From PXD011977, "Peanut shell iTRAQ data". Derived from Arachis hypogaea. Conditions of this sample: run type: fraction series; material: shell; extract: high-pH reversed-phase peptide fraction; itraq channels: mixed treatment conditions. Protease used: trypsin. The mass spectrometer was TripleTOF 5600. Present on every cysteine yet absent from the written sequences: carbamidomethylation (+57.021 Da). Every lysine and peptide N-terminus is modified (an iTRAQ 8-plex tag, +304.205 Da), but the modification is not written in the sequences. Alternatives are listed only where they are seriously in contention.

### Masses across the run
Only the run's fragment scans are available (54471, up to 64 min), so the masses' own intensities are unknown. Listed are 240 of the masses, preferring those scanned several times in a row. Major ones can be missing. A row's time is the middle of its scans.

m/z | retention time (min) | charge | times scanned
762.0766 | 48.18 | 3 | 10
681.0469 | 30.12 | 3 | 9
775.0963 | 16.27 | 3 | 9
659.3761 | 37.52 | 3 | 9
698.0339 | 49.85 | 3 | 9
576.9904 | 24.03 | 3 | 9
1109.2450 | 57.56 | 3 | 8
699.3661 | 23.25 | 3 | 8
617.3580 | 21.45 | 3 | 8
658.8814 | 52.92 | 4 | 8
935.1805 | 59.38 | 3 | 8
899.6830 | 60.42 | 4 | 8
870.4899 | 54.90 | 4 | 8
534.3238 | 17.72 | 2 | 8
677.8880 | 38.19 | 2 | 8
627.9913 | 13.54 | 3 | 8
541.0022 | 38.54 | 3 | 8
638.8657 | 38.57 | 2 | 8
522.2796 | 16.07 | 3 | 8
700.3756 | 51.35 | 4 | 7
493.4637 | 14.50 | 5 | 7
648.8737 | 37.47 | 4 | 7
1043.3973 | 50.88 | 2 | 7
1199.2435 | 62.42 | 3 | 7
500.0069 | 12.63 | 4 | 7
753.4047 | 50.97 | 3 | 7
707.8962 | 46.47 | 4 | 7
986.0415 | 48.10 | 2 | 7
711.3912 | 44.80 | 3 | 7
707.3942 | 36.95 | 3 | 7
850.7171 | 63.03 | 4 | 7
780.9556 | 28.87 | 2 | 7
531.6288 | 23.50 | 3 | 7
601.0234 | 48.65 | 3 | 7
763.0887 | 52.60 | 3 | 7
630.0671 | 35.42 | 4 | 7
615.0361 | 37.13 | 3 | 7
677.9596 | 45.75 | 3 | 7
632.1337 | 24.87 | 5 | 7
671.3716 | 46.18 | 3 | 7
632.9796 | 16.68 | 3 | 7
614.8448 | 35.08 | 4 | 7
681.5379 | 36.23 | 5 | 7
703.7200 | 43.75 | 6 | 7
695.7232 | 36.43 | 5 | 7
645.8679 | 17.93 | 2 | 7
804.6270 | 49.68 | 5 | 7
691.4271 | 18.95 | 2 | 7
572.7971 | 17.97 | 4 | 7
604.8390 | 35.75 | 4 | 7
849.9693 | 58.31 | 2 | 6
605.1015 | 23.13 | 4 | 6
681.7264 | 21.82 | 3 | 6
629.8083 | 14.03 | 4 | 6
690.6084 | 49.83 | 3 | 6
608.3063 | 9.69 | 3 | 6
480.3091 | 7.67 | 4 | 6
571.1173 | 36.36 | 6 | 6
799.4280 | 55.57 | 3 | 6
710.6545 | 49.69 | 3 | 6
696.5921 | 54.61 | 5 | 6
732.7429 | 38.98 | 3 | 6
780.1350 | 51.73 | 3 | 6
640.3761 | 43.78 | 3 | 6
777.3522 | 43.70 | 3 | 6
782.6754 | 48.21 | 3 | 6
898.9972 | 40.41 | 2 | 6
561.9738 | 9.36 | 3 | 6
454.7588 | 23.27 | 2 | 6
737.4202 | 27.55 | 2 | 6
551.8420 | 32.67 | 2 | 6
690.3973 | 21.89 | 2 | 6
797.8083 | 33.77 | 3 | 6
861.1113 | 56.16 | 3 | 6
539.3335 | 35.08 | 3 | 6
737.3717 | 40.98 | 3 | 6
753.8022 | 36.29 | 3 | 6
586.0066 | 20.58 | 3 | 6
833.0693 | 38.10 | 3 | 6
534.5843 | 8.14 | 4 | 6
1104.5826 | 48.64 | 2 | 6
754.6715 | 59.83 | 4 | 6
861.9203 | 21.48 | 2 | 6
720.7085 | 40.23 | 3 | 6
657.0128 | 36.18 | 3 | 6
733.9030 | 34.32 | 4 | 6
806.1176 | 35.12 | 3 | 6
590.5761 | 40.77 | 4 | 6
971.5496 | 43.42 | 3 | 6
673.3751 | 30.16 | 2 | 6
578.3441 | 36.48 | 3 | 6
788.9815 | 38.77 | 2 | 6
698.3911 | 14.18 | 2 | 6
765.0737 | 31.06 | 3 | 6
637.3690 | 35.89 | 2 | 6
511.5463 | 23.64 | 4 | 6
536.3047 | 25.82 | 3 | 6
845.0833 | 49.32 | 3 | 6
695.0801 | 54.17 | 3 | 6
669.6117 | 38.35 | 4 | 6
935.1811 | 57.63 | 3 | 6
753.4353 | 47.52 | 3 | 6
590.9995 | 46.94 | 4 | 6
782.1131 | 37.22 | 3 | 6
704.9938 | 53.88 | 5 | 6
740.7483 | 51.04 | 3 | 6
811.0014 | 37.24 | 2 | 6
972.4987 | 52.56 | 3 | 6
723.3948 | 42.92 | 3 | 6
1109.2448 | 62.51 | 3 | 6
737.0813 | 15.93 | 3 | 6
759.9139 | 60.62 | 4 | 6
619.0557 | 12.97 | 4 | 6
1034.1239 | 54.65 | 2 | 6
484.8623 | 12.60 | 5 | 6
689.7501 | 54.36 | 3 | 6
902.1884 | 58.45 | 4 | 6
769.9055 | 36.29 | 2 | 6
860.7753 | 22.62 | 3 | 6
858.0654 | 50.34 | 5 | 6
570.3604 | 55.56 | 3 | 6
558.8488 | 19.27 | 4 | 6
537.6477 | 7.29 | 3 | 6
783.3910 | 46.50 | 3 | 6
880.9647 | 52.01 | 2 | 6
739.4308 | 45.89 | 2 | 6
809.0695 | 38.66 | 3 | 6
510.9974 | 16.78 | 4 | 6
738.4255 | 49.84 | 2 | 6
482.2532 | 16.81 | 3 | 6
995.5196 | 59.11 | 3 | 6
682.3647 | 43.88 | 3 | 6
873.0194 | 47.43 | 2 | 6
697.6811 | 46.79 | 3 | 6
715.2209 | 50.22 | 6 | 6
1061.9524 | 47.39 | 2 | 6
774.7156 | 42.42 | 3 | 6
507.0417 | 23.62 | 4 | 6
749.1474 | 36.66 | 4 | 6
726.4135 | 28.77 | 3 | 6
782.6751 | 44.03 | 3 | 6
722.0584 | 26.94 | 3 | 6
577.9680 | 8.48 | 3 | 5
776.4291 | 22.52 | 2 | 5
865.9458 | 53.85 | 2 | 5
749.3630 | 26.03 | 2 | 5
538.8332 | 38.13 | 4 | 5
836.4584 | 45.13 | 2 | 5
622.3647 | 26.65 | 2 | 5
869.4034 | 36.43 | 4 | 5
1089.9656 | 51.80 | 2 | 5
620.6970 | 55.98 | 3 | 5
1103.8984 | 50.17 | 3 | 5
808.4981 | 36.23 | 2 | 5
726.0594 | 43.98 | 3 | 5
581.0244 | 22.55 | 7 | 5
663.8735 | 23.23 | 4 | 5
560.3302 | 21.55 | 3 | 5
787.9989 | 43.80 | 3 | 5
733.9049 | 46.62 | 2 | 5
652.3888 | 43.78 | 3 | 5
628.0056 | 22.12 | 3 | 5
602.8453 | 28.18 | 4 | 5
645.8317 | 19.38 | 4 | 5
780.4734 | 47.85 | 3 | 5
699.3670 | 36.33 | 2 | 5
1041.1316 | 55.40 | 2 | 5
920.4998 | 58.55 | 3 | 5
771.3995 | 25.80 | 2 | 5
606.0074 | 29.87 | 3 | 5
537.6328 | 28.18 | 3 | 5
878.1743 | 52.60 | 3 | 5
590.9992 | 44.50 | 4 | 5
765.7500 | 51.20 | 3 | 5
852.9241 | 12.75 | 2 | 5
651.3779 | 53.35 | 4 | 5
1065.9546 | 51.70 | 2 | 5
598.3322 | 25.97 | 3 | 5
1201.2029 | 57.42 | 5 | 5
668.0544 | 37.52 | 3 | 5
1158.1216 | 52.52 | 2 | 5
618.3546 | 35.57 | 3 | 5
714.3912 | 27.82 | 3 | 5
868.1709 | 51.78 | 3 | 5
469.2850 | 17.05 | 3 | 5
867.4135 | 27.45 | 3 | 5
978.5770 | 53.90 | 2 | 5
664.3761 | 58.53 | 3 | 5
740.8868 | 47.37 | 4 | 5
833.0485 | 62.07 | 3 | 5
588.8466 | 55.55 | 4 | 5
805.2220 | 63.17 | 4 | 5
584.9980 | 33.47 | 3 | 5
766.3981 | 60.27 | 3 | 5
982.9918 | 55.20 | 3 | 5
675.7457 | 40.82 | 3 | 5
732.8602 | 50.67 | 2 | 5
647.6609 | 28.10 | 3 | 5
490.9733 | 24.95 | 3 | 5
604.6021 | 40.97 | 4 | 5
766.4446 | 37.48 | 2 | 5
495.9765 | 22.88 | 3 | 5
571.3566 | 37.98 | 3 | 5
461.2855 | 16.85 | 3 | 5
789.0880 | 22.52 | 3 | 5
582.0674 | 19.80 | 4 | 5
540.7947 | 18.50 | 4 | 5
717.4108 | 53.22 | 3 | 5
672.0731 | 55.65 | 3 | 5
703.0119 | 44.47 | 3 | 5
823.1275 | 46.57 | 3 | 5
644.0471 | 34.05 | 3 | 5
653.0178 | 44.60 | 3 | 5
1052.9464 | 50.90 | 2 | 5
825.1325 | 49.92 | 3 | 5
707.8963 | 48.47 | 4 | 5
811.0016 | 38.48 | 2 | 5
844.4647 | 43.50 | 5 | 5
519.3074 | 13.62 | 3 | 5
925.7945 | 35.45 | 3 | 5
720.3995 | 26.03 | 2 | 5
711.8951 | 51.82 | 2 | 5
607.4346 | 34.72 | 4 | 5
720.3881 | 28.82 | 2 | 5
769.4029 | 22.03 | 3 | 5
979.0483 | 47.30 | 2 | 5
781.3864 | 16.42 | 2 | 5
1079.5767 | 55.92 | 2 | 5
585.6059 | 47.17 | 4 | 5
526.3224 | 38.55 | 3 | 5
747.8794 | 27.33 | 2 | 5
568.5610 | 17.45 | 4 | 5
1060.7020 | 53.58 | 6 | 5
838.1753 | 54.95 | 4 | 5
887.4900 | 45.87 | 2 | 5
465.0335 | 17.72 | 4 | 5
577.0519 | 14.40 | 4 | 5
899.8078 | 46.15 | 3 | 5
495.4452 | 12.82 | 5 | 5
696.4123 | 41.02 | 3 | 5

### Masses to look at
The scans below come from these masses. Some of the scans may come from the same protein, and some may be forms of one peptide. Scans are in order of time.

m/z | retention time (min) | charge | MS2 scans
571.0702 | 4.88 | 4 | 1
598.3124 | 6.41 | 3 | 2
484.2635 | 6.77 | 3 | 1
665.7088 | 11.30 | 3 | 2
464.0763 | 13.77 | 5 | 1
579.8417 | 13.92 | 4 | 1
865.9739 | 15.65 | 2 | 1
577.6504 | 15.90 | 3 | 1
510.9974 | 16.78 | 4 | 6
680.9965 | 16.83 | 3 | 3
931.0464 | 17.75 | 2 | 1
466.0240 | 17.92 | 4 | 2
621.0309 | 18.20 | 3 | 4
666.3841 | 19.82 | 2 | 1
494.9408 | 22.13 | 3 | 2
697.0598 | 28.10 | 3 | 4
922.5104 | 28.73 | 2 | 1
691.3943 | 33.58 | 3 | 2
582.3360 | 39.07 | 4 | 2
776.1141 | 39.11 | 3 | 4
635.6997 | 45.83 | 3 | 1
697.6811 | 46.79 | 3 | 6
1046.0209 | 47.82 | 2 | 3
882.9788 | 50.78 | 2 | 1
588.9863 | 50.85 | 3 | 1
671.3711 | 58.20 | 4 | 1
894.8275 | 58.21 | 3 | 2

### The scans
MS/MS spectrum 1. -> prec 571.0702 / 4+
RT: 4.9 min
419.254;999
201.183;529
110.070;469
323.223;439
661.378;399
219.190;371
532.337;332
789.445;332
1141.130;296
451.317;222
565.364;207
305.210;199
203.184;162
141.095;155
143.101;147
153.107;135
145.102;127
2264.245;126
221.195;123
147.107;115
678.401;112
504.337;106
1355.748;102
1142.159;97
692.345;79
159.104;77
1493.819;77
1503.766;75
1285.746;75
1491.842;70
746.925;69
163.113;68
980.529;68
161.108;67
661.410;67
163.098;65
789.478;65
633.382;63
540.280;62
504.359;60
Best match: DIQQHKDNNEK 40% / none of these 60%
Annotation: 110.070 -> imm. H; 661.378 -> b3; 789.445 -> b4; 451.317 -> y1; 678.401 -> y6++; 1355.748 -> y6; 746.925 -> y7++; 633.382 -> a3

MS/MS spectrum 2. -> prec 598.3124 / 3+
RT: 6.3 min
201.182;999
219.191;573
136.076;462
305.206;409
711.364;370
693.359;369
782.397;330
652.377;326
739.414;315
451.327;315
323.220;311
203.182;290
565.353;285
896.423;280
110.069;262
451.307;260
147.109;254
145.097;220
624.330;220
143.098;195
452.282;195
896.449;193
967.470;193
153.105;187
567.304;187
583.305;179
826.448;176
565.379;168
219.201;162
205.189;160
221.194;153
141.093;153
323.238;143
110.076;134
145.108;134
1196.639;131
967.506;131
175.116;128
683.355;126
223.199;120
Best match: FDGSANASSSNK 99%
Annotation: 711.364 -> b4; 693.359 -> b4-H2O; 782.397 -> b5; 739.414 -> y4; 565.353 -> y2; 624.330 -> b3; 452.282 -> b1; 896.449 -> b6; 967.470 -> b7; 567.304 -> b2; 826.448 -> y5

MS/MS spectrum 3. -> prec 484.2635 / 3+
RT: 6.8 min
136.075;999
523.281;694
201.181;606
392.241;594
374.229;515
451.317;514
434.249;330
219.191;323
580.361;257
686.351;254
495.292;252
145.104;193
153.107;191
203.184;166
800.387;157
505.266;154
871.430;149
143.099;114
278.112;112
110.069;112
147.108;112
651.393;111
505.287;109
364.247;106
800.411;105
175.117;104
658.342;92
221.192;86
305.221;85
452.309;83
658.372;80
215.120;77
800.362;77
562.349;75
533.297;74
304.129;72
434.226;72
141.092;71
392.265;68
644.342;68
Best match: SMYNAEK 95%
Annotation: 136.075 -> imm. Y; 523.281 -> b2; 392.241 -> b1; 451.317 -> y1; 580.361 -> y2; 686.351 -> b3; 495.292 -> a2; 800.387 -> b4; 505.266 -> b2-H2O; 871.430 -> b5; 278.112 -> internal-YN; 651.393 -> y3; 364.247 -> a1; 658.342 -> a3; 562.349 -> y2-H2O

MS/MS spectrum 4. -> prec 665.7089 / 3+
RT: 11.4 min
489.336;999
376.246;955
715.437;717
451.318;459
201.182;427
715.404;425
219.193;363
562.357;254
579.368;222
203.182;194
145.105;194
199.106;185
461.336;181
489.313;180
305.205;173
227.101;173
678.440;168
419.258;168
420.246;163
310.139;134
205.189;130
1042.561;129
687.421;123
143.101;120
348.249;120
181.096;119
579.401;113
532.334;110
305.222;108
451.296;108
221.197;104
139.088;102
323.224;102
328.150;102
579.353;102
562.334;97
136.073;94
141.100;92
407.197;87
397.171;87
Best match: ALPEPTESSTVQK 99%
Annotation: 489.336 -> b2; 376.246 -> b1; 715.437 -> b4; 451.318 -> y1; 562.357 -> y2-NH3; 579.368 -> y2; 199.106 -> internal-PT; 461.336 -> a2; 227.101 -> internal-PE; 678.440 -> y3; 310.139 -> internal-EPT-H2O; 1042.561 -> b7; 348.249 -> a1; 181.096 -> internal-PT-H2O; 328.150 -> internal-EPT

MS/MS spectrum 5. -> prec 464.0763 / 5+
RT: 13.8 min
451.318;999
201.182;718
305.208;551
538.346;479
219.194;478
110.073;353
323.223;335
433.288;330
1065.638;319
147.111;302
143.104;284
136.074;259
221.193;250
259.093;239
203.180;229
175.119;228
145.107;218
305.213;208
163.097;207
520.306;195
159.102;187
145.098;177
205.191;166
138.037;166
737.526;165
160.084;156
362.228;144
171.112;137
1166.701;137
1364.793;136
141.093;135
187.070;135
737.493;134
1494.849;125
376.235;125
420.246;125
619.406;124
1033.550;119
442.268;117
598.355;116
Best match: KQAEELGEATISK 99%
Annotation: 451.318 -> y1; 538.346 -> y2; 433.288 -> b2++; 1065.638 -> b4; 305.213 -> intact tag; 1364.793 -> b7

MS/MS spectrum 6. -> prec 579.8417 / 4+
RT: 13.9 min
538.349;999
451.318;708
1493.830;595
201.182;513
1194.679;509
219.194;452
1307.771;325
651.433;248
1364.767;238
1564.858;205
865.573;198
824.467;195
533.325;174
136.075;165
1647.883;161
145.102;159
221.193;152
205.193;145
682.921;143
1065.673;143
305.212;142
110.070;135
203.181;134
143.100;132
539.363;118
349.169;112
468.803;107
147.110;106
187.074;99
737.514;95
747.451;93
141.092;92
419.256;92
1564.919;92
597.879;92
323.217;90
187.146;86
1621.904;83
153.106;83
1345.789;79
The same neutral mass as scan 5, at another charge and at about the same time. Recurring here: scan 5's b7, y1 and y2.
Best match: KQAEELGEATISK 99%
Annotation: 538.349 -> y2; 451.318 -> y1; 1493.830 -> b8; 1194.679 -> b5; 1307.771 -> b6; 651.433 -> y3; 1364.767 -> b7; 1564.858 -> b9; 865.573 -> b2; 824.467 -> b10-H2O++; 533.325 -> b4++; 1647.883 -> b10-H2O; 305.212 -> intact tag; 468.803 -> b3++; 737.514 -> b1

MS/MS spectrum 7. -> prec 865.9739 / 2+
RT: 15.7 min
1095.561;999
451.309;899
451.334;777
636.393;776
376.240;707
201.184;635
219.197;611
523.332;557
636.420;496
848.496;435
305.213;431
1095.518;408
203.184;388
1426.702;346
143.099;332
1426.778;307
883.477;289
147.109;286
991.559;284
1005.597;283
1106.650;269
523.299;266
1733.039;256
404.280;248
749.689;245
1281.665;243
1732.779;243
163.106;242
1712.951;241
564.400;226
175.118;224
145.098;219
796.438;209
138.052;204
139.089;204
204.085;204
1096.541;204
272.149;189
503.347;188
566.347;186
Best match: AFLPDSTEDK 99%
Annotation: 1095.561 -> y7; 451.309 -> y1; 636.393 -> b3; 848.496 -> b5; 305.213 -> intact tag; 883.477 -> y5; 796.438 -> y4; 566.347 -> y2

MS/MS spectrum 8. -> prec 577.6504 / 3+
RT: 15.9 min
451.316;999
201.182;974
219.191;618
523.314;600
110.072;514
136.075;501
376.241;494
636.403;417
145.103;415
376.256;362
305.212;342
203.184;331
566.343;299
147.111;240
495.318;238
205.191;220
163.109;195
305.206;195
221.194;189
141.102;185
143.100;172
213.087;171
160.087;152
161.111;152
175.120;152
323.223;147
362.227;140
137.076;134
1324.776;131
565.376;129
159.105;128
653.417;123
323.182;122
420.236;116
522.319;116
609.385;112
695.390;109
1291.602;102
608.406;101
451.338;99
The same neutral mass as scan 7, in a different charge state and at about the same time. Recurring here: that scan's b3, y1 and y2.
Best match: AFLPDSTEDK 99%
Annotation: 451.316 -> y1; 523.314 -> b2; 636.403 -> b3; 376.256 -> b1; 305.212 -> intact tag; 566.343 -> y2; 495.318 -> a2; 695.390 -> y3; 608.406 -> a3

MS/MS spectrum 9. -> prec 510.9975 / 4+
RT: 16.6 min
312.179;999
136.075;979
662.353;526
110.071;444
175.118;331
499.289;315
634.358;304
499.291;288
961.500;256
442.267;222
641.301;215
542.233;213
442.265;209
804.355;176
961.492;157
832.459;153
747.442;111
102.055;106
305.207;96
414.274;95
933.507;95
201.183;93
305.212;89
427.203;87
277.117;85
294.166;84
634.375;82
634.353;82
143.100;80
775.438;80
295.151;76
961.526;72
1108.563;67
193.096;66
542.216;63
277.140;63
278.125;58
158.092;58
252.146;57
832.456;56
Best match: HGYIGEFEYVDDHR 99%
Annotation: 312.179 -> y2; 136.075 -> imm. Y; 662.353 -> b3; 110.071 -> imm. H; 175.118 -> y1; 634.358 -> a3; 499.291 -> b2; 961.500 -> b6; 442.267 -> b1; 641.301 -> y5; 542.233 -> y4; 804.355 -> y6; 832.459 -> b5; 747.442 -> a4; 102.055 -> imm. E; 414.274 -> a1; 933.507 -> a6; 305.212 -> intact tag; 427.203 -> y3; 277.117 -> internal-EF; 294.166 -> y2-H2O; 775.438 -> b4; 295.151 -> y2-NH3; 1108.563 -> b7; 158.092 -> y1-NH3

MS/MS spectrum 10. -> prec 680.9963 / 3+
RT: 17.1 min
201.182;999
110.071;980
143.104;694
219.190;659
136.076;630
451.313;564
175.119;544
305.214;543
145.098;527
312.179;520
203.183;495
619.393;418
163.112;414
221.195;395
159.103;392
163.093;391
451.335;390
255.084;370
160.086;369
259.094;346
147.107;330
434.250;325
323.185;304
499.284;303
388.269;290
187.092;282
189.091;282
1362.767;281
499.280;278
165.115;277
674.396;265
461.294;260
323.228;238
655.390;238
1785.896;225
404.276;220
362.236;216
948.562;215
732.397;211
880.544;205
Same neutral mass as scan 9, in a different charge state and at about the same time. Shared peaks include scan 9's b2, y1 and y2.
Best match: HGYIGEFEYVDDHR 60% / GRQGDSSSCERQVDR 5% / none of these 35%
Annotation for the leading candidate: 110.071 -> imm. H; 136.076 -> imm. Y; 175.119 -> y1; 305.214 -> intact tag; 312.179 -> y2; 499.284 -> b2

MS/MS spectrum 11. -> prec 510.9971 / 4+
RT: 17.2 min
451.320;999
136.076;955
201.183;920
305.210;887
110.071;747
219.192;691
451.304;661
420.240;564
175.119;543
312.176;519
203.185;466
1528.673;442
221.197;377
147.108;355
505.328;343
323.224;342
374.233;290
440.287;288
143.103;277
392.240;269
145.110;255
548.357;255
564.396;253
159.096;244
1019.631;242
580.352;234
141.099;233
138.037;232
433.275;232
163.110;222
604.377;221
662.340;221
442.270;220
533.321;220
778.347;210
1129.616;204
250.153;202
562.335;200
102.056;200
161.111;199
Same precursor as scan 9. Recurring here: that scan's b1, y1 and y2.
Best match: HGYIGEFEYVDDHR 90%
Annotation: 136.076 -> imm. Y; 110.071 -> imm. H; 175.119 -> y1; 312.176 -> y2; 442.270 -> b1; 250.153 -> b2++; 102.056 -> imm. E

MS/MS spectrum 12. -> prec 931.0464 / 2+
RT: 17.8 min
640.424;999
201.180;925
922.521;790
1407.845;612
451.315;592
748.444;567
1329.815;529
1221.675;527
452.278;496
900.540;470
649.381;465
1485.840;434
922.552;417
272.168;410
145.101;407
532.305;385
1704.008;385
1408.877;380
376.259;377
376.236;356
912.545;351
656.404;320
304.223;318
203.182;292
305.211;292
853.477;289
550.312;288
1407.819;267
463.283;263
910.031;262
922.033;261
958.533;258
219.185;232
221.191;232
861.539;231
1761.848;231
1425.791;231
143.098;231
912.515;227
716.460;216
Best match: ASSVVISGTDIVRPR 99%
Annotation: 640.424 -> y5; 922.521 -> prec-NH3++; 748.444 -> b5; 1221.675 -> b10; 649.381 -> b4; 1485.840 -> y14; 272.168 -> y2; 532.305 -> b3-H2O; 305.211 -> intact tag; 550.312 -> b3; 463.283 -> b2; 922.033 -> prec-H2O++; 861.539 -> b6

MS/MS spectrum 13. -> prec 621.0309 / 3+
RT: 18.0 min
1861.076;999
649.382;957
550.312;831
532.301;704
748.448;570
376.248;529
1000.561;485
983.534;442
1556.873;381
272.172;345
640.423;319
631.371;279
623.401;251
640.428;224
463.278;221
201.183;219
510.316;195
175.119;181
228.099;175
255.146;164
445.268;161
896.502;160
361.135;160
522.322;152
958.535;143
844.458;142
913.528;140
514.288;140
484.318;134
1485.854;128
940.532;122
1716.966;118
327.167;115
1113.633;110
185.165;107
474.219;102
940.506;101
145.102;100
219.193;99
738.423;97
The same neutral mass as scan 12, in a different charge state and at about the same time. Recurring here: scan 12's b2, b3, b4, b5, y2 and y5.
Best match: ASSVVISGTDIVRPR 99%
Annotation: 1861.076 -> prec; 649.382 -> b4; 550.312 -> b3; 532.301 -> b3-H2O; 748.448 -> b5; 376.248 -> b1; 1000.561 -> y9; 983.534 -> y9-NH3; 272.172 -> y2; 640.423 -> y5; 631.371 -> b4-H2O; 623.401 -> y5-NH3; 463.278 -> b2; 510.316 -> y4-NH3; 175.119 -> y1; 255.146 -> y2-NH3; 445.268 -> b2-H2O; 896.502 -> y8-NH3; 361.135 -> internal-SGTD; 522.322 -> a3; 913.528 -> y8; 1113.633 -> y10; 738.423 -> y6-NH3

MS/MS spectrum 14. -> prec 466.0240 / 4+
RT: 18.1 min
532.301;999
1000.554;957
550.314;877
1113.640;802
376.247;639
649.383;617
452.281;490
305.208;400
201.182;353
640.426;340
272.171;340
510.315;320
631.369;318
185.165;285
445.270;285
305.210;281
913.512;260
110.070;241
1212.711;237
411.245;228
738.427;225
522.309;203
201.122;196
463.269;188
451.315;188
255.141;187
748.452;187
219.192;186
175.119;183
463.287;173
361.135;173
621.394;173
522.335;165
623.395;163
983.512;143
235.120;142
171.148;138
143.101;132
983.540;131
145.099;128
Same neutral mass as scan 13, in a different charge state and at about the same time. Recurring here: that scan's b3, b4, b5, y1, y2, y5, y9 and y10.
Best match: ASSVVISGTDIVRPR 99%
Annotation: 532.301 -> b3-H2O; 1000.554 -> y9; 550.314 -> b3; 1113.640 -> y10; 376.247 -> b1; 649.383 -> b4; 640.426 -> y5; 272.171 -> y2; 510.315 -> y4-NH3; 631.369 -> b4-H2O; 445.270 -> b2-H2O; 1212.711 -> y11; 411.245 -> y3-NH3; 738.427 -> y6-NH3; 201.122 -> internal-IS; 748.452 -> b5; 175.119 -> y1; 463.287 -> b2; 361.135 -> internal-SGTD; 623.395 -> y5-NH3

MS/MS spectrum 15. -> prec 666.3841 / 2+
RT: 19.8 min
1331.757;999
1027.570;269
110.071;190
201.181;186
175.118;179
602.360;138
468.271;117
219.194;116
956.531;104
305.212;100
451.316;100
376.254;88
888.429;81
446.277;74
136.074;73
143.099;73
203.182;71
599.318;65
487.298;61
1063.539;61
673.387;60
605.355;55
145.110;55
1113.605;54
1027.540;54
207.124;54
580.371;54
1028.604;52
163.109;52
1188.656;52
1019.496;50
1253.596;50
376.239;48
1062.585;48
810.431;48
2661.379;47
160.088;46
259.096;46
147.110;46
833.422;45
Best match: ASAAYIYIR 90%
Annotation: 1331.757 -> prec; 175.118 -> y1; 956.531 -> y8; 305.212 -> intact tag; 376.254 -> b1; 136.074 -> imm. Y; 605.355 -> b4

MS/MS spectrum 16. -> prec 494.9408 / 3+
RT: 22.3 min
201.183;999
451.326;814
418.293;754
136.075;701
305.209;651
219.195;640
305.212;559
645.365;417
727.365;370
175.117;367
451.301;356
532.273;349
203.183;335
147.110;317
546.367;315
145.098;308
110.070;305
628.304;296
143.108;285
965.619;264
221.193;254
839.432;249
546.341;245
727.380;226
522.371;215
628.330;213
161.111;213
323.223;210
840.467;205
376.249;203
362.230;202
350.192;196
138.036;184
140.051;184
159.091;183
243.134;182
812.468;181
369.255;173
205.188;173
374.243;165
Best match: LQYELEVER 98%
Annotation: 418.293 -> b1; 136.075 -> imm. Y; 305.212 -> intact tag; 645.365 -> y5; 175.117 -> y1; 532.273 -> y4; 628.330 -> y5-NH3

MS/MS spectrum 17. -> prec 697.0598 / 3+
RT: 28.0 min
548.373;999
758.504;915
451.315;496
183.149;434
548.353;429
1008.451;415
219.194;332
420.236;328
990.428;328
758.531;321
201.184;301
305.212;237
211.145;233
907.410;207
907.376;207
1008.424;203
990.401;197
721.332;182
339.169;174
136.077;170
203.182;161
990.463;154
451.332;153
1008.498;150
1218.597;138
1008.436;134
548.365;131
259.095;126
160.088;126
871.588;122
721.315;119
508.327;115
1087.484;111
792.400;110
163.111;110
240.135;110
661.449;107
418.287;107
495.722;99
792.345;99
Best match: no confident match

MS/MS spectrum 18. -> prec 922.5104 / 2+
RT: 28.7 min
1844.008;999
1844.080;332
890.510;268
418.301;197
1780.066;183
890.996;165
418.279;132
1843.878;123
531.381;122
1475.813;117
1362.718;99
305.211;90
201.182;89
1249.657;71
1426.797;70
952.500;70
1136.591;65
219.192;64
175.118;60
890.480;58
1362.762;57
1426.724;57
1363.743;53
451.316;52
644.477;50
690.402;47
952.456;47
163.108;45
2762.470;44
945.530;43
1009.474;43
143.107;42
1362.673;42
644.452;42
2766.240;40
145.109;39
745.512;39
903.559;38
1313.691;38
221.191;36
Best match: IILTM(ox)PSYTSLER 90%
Annotation: 1844.008 -> prec; 890.510 -> prec-CH4SO++; 418.301 -> b1; 531.381 -> b2; 1362.718 -> y12-CH4SO; 305.211 -> intact tag; 175.118 -> y1; 1426.724 -> y12; 644.477 -> b3; 952.456 -> y8; 745.512 -> b4

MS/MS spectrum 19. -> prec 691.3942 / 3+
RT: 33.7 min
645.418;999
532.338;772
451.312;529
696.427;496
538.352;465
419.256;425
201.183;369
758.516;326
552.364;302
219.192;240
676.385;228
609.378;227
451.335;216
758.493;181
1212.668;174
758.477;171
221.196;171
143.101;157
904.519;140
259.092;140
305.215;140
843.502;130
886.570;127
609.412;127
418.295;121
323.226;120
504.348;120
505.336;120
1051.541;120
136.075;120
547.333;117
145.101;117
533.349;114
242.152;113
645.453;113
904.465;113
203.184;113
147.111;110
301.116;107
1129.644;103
Best match: LEEIDM(ox)LQEVTK 90%
Annotation: 451.312 -> y1; 552.364 -> y2; 676.385 -> b3; 418.295 -> b1; 1051.541 -> b6; 547.333 -> b2

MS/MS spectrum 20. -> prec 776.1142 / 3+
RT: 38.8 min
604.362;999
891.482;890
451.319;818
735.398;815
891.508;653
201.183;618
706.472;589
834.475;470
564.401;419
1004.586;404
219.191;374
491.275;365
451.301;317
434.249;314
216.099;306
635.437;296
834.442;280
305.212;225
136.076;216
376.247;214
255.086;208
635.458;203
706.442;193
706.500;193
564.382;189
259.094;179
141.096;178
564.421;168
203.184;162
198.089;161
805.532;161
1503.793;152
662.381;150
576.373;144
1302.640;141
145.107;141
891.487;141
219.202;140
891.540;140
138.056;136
Best match: EGLMVGISSGANTVAALK 99%
Annotation: 604.362 -> b3; 451.319 -> y1; 735.398 -> b4; 706.472 -> y4; 834.475 -> b5; 564.401 -> y2; 1004.586 -> b7; 491.275 -> b2; 434.249 -> b1; 216.099 -> internal-NT; 635.437 -> y3; 305.212 -> intact tag; 198.089 -> internal-NT-H2O; 805.532 -> y5; 1503.793 -> b13-H2O; 576.373 -> a3; 891.487 -> b6

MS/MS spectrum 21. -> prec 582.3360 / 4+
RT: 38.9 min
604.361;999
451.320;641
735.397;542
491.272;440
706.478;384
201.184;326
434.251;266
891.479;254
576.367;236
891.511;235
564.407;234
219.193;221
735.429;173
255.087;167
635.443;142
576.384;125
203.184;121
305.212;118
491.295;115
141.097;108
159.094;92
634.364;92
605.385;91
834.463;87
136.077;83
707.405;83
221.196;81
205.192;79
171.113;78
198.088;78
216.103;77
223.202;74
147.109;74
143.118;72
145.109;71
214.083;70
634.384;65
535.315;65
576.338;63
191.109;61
Same neutral mass as scan 20, at another charge and at about the same time. Recurring here: that scan's b3, b4, b5, b6, y1, y2, y3 and y4.
Best match: EGLMVGISSGANTVAALK 99%
Annotation: 604.361 -> b3; 451.320 -> y1; 735.397 -> b4; 491.272 -> b2; 706.478 -> y4; 434.251 -> b1; 891.479 -> b6; 576.367 -> a3; 564.407 -> y2; 635.443 -> y3; 305.212 -> intact tag; 834.463 -> b5; 707.405 -> a4; 171.113 -> internal-GL; 143.118 -> internal-GL-CO

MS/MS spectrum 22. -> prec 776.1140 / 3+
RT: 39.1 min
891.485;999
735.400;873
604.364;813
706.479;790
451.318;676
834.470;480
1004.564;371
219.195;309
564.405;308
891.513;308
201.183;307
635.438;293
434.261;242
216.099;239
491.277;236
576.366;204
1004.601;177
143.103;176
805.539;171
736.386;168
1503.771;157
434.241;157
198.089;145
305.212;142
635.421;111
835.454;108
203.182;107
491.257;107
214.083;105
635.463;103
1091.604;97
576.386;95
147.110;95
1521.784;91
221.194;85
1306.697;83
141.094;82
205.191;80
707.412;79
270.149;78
The same precursor as scan 20 and at about the same time. Recurring here: that scan's b5, b6, b7, y1, y2, y3, y4 and y5.
Best match: EGLMVGISSGANTVAALK 99%
Annotation: 891.485 -> b6; 735.400 -> b4; 604.364 -> b3; 706.479 -> y4; 451.318 -> y1; 834.470 -> b5; 1004.564 -> b7; 564.405 -> y2; 635.438 -> y3; 434.261 -> b1; 216.099 -> internal-NT; 491.277 -> b2; 576.366 -> a3; 805.539 -> y5; 1503.771 -> b13-H2O; 198.089 -> internal-NT-H2O; 305.212 -> intact tag; 1091.604 -> b8; 1521.784 -> b13; 1306.697 -> b11

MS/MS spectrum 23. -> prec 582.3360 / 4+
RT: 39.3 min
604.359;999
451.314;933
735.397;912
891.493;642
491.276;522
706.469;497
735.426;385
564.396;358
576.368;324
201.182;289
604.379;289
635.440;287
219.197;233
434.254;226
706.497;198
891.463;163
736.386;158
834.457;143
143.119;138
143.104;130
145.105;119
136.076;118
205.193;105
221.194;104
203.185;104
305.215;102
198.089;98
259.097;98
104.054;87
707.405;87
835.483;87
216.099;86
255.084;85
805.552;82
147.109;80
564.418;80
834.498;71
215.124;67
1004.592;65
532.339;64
Same precursor as scan 21 and at about the same time. The peaks in common include scan 21's b3, b4, b5, b6, y1, y2, y3 and y4.
Best match: EGLMVGISSGANTVAALK 99%
Annotation: 604.359 -> b3; 451.314 -> y1; 735.397 -> b4; 891.493 -> b6; 491.276 -> b2; 706.469 -> y4; 564.396 -> y2; 576.368 -> a3; 635.440 -> y3; 434.254 -> b1; 834.457 -> b5; 198.089 -> internal-NT-H2O; 104.054 -> imm. M; 707.405 -> a4; 216.099 -> internal-NT; 805.552 -> y5; 1004.592 -> b7

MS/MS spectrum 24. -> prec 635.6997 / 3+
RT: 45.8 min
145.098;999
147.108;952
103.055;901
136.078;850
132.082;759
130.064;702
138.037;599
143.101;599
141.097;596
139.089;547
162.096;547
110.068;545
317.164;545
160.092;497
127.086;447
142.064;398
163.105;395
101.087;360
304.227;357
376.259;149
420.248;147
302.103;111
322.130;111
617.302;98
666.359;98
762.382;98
Best match: no reliable match

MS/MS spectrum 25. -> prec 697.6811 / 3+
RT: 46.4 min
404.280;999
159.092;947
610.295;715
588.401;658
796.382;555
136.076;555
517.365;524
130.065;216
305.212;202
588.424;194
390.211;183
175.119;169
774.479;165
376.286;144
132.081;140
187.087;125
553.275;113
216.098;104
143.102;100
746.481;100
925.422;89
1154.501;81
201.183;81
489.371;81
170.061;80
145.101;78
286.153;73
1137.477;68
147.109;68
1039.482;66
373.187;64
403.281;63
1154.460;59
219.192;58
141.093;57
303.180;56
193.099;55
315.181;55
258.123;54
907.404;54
Best match: VIAWYDNEWGYSQR 99%
Annotation: 404.280 -> b1; 159.092 -> imm. W; 610.295 -> y5; 588.401 -> b3; 796.382 -> y6; 136.076 -> imm. Y; 517.365 -> b2; 305.212 -> intact tag; 390.211 -> y3; 175.119 -> y1; 774.479 -> b4; 376.286 -> a1; 553.275 -> y4; 216.098 -> internal-SQ; 925.422 -> y7; 1154.501 -> y9; 489.371 -> a2; 286.153 -> y2-NH3; 1137.477 -> y9-NH3; 373.187 -> y3-NH3; 303.180 -> y2; 258.123 -> internal-AW; 907.404 -> y7-H2O

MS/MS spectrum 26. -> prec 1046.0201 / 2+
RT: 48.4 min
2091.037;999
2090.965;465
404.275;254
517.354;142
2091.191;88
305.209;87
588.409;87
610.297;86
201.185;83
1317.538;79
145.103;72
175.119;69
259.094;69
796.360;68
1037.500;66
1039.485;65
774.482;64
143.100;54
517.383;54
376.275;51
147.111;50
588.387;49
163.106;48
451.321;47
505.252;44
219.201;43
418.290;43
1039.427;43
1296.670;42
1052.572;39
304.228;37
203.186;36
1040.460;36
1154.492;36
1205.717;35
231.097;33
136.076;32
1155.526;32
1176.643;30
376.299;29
The same neutral mass as scan 25, in a different charge state, but 2 min later. Recurring here: that scan's b1, b3, b4, y1, y5 and y9.
Best match: VIAWYDNEWGYSQR 99%
Annotation: 2091.037 -> prec; 404.275 -> b1; 588.409 -> b3; 610.297 -> y5; 1317.538 -> y10; 175.119 -> y1; 796.360 -> y6; 1037.500 -> prec-NH3++; 774.482 -> b4; 1052.572 -> b6; 1154.492 -> y9; 136.076 -> imm. Y

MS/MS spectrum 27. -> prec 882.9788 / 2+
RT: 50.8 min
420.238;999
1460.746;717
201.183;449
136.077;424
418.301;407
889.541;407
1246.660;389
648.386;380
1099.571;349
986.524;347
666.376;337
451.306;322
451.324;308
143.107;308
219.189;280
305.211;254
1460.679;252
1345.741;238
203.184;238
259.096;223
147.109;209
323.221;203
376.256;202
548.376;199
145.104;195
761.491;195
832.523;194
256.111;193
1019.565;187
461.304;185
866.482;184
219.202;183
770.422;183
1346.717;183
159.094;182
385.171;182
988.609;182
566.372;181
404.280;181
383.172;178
Best match: DVFLSEAYFLTR 90%
Annotation: 420.238 -> b1; 136.077 -> imm. Y; 1246.660 -> y10; 1099.571 -> y9; 666.376 -> b3; 305.211 -> intact tag; 1345.741 -> y11; 866.482 -> b5; 770.422 -> y6

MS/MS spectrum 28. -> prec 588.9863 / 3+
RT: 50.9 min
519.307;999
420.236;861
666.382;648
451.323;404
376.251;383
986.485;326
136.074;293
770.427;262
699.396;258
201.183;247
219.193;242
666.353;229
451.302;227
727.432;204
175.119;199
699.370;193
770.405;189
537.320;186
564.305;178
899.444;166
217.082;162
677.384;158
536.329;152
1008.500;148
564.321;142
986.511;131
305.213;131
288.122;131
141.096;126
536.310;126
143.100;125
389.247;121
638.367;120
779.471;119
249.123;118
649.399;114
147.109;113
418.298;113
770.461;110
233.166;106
The same neutral mass as scan 27, in a different charge state and at about the same time. The peaks in common include scan 27's b1, b3 and y6.
Best match: DVFLSEAYFLTR 99%
Annotation: 519.307 -> b2; 420.236 -> b1; 666.382 -> b3; 986.485 -> y8; 136.074 -> imm. Y; 770.427 -> y6; 175.119 -> y1; 699.370 -> y5; 899.444 -> y7; 217.082 -> internal-SE; 305.213 -> intact tag; 536.310 -> y4; 389.247 -> y3; 638.367 -> a3; 779.471 -> b4

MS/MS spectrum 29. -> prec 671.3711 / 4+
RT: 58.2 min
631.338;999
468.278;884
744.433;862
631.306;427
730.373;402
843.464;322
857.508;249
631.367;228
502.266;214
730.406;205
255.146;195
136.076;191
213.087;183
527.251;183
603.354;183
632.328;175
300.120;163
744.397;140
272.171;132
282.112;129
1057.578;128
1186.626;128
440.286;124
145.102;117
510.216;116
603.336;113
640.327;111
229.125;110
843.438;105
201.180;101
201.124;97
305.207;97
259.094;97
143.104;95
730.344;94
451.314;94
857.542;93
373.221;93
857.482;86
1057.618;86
Best match: YYILPDSLNLETLLVEETPR 99%
Annotation: 631.338 -> b2; 468.278 -> b1; 744.433 -> b3; 631.306 -> y5; 730.373 -> y6; 843.464 -> y7; 857.508 -> b4; 502.266 -> y4; 255.146 -> y2-NH3; 136.076 -> imm. Y; 213.087 -> internal-PD; 300.120 -> internal-PDS; 272.171 -> y2; 1057.578 -> y9; 1186.626 -> y10; 440.286 -> a1; 603.336 -> a2; 640.327 -> internal-PDSLNL; 201.124 -> internal-SL; 259.094 -> internal-EE; 373.221 -> y3

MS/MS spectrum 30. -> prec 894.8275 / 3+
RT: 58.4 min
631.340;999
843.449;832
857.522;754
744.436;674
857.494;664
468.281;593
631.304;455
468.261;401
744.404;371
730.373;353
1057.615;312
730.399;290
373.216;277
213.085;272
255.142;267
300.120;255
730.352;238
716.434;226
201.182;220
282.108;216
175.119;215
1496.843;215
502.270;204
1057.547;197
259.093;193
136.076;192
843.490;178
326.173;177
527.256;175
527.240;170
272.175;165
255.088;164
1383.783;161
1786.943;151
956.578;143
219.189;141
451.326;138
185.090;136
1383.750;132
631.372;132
Same neutral mass as scan 29, at another charge and at about the same time. Recurring here: scan 29's b3, b4, y2, y3, y4, y5, y6 and y7.
Best match: YYILPDSLNLETLLVEETPR 99%
Annotation: 631.340 -> b2; 843.449 -> y7; 744.436 -> b3; 857.494 -> b4; 468.281 -> b1; 631.304 -> y5; 730.373 -> y6; 373.216 -> y3; 255.142 -> y2-NH3; 300.120 -> internal-PDS; 716.434 -> a3; 282.108 -> internal-PDS-H2O; 175.119 -> y1; 1496.843 -> b10; 502.270 -> y4; 259.093 -> internal-EE; 136.076 -> imm. Y; 326.173 -> internal-LPD; 272.175 -> y2; 1383.750 -> b9

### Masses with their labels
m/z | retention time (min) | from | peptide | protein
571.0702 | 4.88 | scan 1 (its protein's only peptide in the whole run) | DIQQHKDNNEK (only a guess) | BZIP domain-containing protein (A0A444XA23), if the peptide is right (rests on one peptide)
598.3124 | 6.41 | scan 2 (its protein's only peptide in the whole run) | FDGSANASSSNK | PI31 proteasome regulator N-terminal domain-containing protein (A0A445D833) (rests on one peptide)
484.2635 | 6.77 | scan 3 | SMYNAEK | 30S ribosomal protein S8, chloroplastic (A0A444XVM3)
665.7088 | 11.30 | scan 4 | ALPEPTESSTVQK | Rhodanese domain-containing protein (A0A445C1K3)
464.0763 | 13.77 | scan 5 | KQAEELGEATISK | SLH domain-containing protein (A0A444YXI4)
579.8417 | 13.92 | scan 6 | KQAEELGEATISK | SLH domain-containing protein (A0A444YXI4)
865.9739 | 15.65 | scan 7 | AFLPDSTEDK | Rhodanese domain-containing protein (A0A445C1K3)
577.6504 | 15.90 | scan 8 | AFLPDSTEDK | Rhodanese domain-containing protein (A0A445C1K3)
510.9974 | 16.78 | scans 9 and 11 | HGYIGEFEYVDDHR | 30S ribosomal protein S8, chloroplastic (A0A444XVM3)
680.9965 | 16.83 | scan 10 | HGYIGEFEYVDDHR (uncertain) | 30S ribosomal protein S8, chloroplastic (A0A444XVM3), if the peptide is right
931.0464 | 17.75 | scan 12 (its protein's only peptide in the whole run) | ASSVVISGTDIVRPR | fumarylacetoacetase (A0A444ZCX7) (rests on one peptide)
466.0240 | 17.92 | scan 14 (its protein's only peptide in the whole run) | ASSVVISGTDIVRPR | fumarylacetoacetase (A0A444ZCX7) (rests on one peptide)
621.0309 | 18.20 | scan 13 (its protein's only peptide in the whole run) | ASSVVISGTDIVRPR | fumarylacetoacetase (A0A444ZCX7) (rests on one peptide)
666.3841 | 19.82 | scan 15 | ASAAYIYIR | NADH dehydrogenase [ubiquinone] flavoprotein 1, mitochondrial (A0A6B9VDM5)
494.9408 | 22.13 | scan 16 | LQYELEVER | SLH domain-containing protein (A0A444YXI4)
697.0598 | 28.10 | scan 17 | unknown | -
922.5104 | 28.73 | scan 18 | IILTM(ox)PSYTSLER | Cysteine synthase (A0A445ABL5)
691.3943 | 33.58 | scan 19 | LEEIDM(ox)LQEVTK | NADH dehydrogenase [ubiquinone] flavoprotein 1, mitochondrial (A0A6B9VDM5)
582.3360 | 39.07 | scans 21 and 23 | EGLMVGISSGANTVAALK | Cysteine synthase (A0A445ABL5)
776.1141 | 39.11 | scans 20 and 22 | EGLMVGISSGANTVAALK | Cysteine synthase (A0A445ABL5)
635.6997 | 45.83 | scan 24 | unknown | -
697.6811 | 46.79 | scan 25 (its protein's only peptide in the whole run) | VIAWYDNEWGYSQR | Glyceraldehyde-3-phosphate dehydrogenase (F8UX79) (rests on one peptide)
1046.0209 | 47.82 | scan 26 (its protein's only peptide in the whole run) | VIAWYDNEWGYSQR | Glyceraldehyde-3-phosphate dehydrogenase (F8UX79) (rests on one peptide)
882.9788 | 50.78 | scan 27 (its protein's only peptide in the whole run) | DVFLSEAYFLTR | 4-(cytidine 5'-diphospho)-2-C-methyl-D-erythritol kinase (A0A445BS37) (rests on one peptide)
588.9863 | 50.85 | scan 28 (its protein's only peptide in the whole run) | DVFLSEAYFLTR | 4-(cytidine 5'-diphospho)-2-C-methyl-D-erythritol kinase (A0A445BS37) (rests on one peptide)
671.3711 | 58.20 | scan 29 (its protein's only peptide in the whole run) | YYILPDSLNLETLLVEETPR | Small nuclear ribonucleoprotein Sm D1 (A0A445CKR6) (rests on one peptide)
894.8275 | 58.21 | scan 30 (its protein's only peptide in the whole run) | YYILPDSLNLETLLVEETPR | Small nuclear ribonucleoprotein Sm D1 (A0A445CKR6) (rests on one peptide)

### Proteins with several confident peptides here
- Scans 3, 9 and 11: 2 peptides of 30S ribosomal protein S8, chloroplastic (Ahy_B09g100076, A0A444XVM3). These scans cover residues 74-80 and 105-118 of its 191 residues. Scan 10 may belong here too.
- Scans 4, 7 and 8: 2 peptides of Rhodanese domain-containing protein (Ahy_A08g041076, A0A445C1K3). These scans cover residues 357-379 of its 432 residues.
- Scans 5, 6 and 16: 2 peptides of SLH domain-containing protein (Ahy_B05g073956, A0A444YXI4). These scans cover residues 771-779 and 894-906 of its 950 residues.
- Scans 15 and 19: 2 peptides of NADH dehydrogenase [ubiquinone] flavoprotein 1, mitochondrial (DS421_19g659390, A0A6B9VDM5). These scans cover residues 171-179 and 426-437 of its 483 residues.
- Scans 18, 20, 21, 22 and 23: 2 peptides of Cysteine synthase (Ahy_B02g057294, A0A445ABL5). These scans cover residues 151-163 and 320-337 of its 382 residues.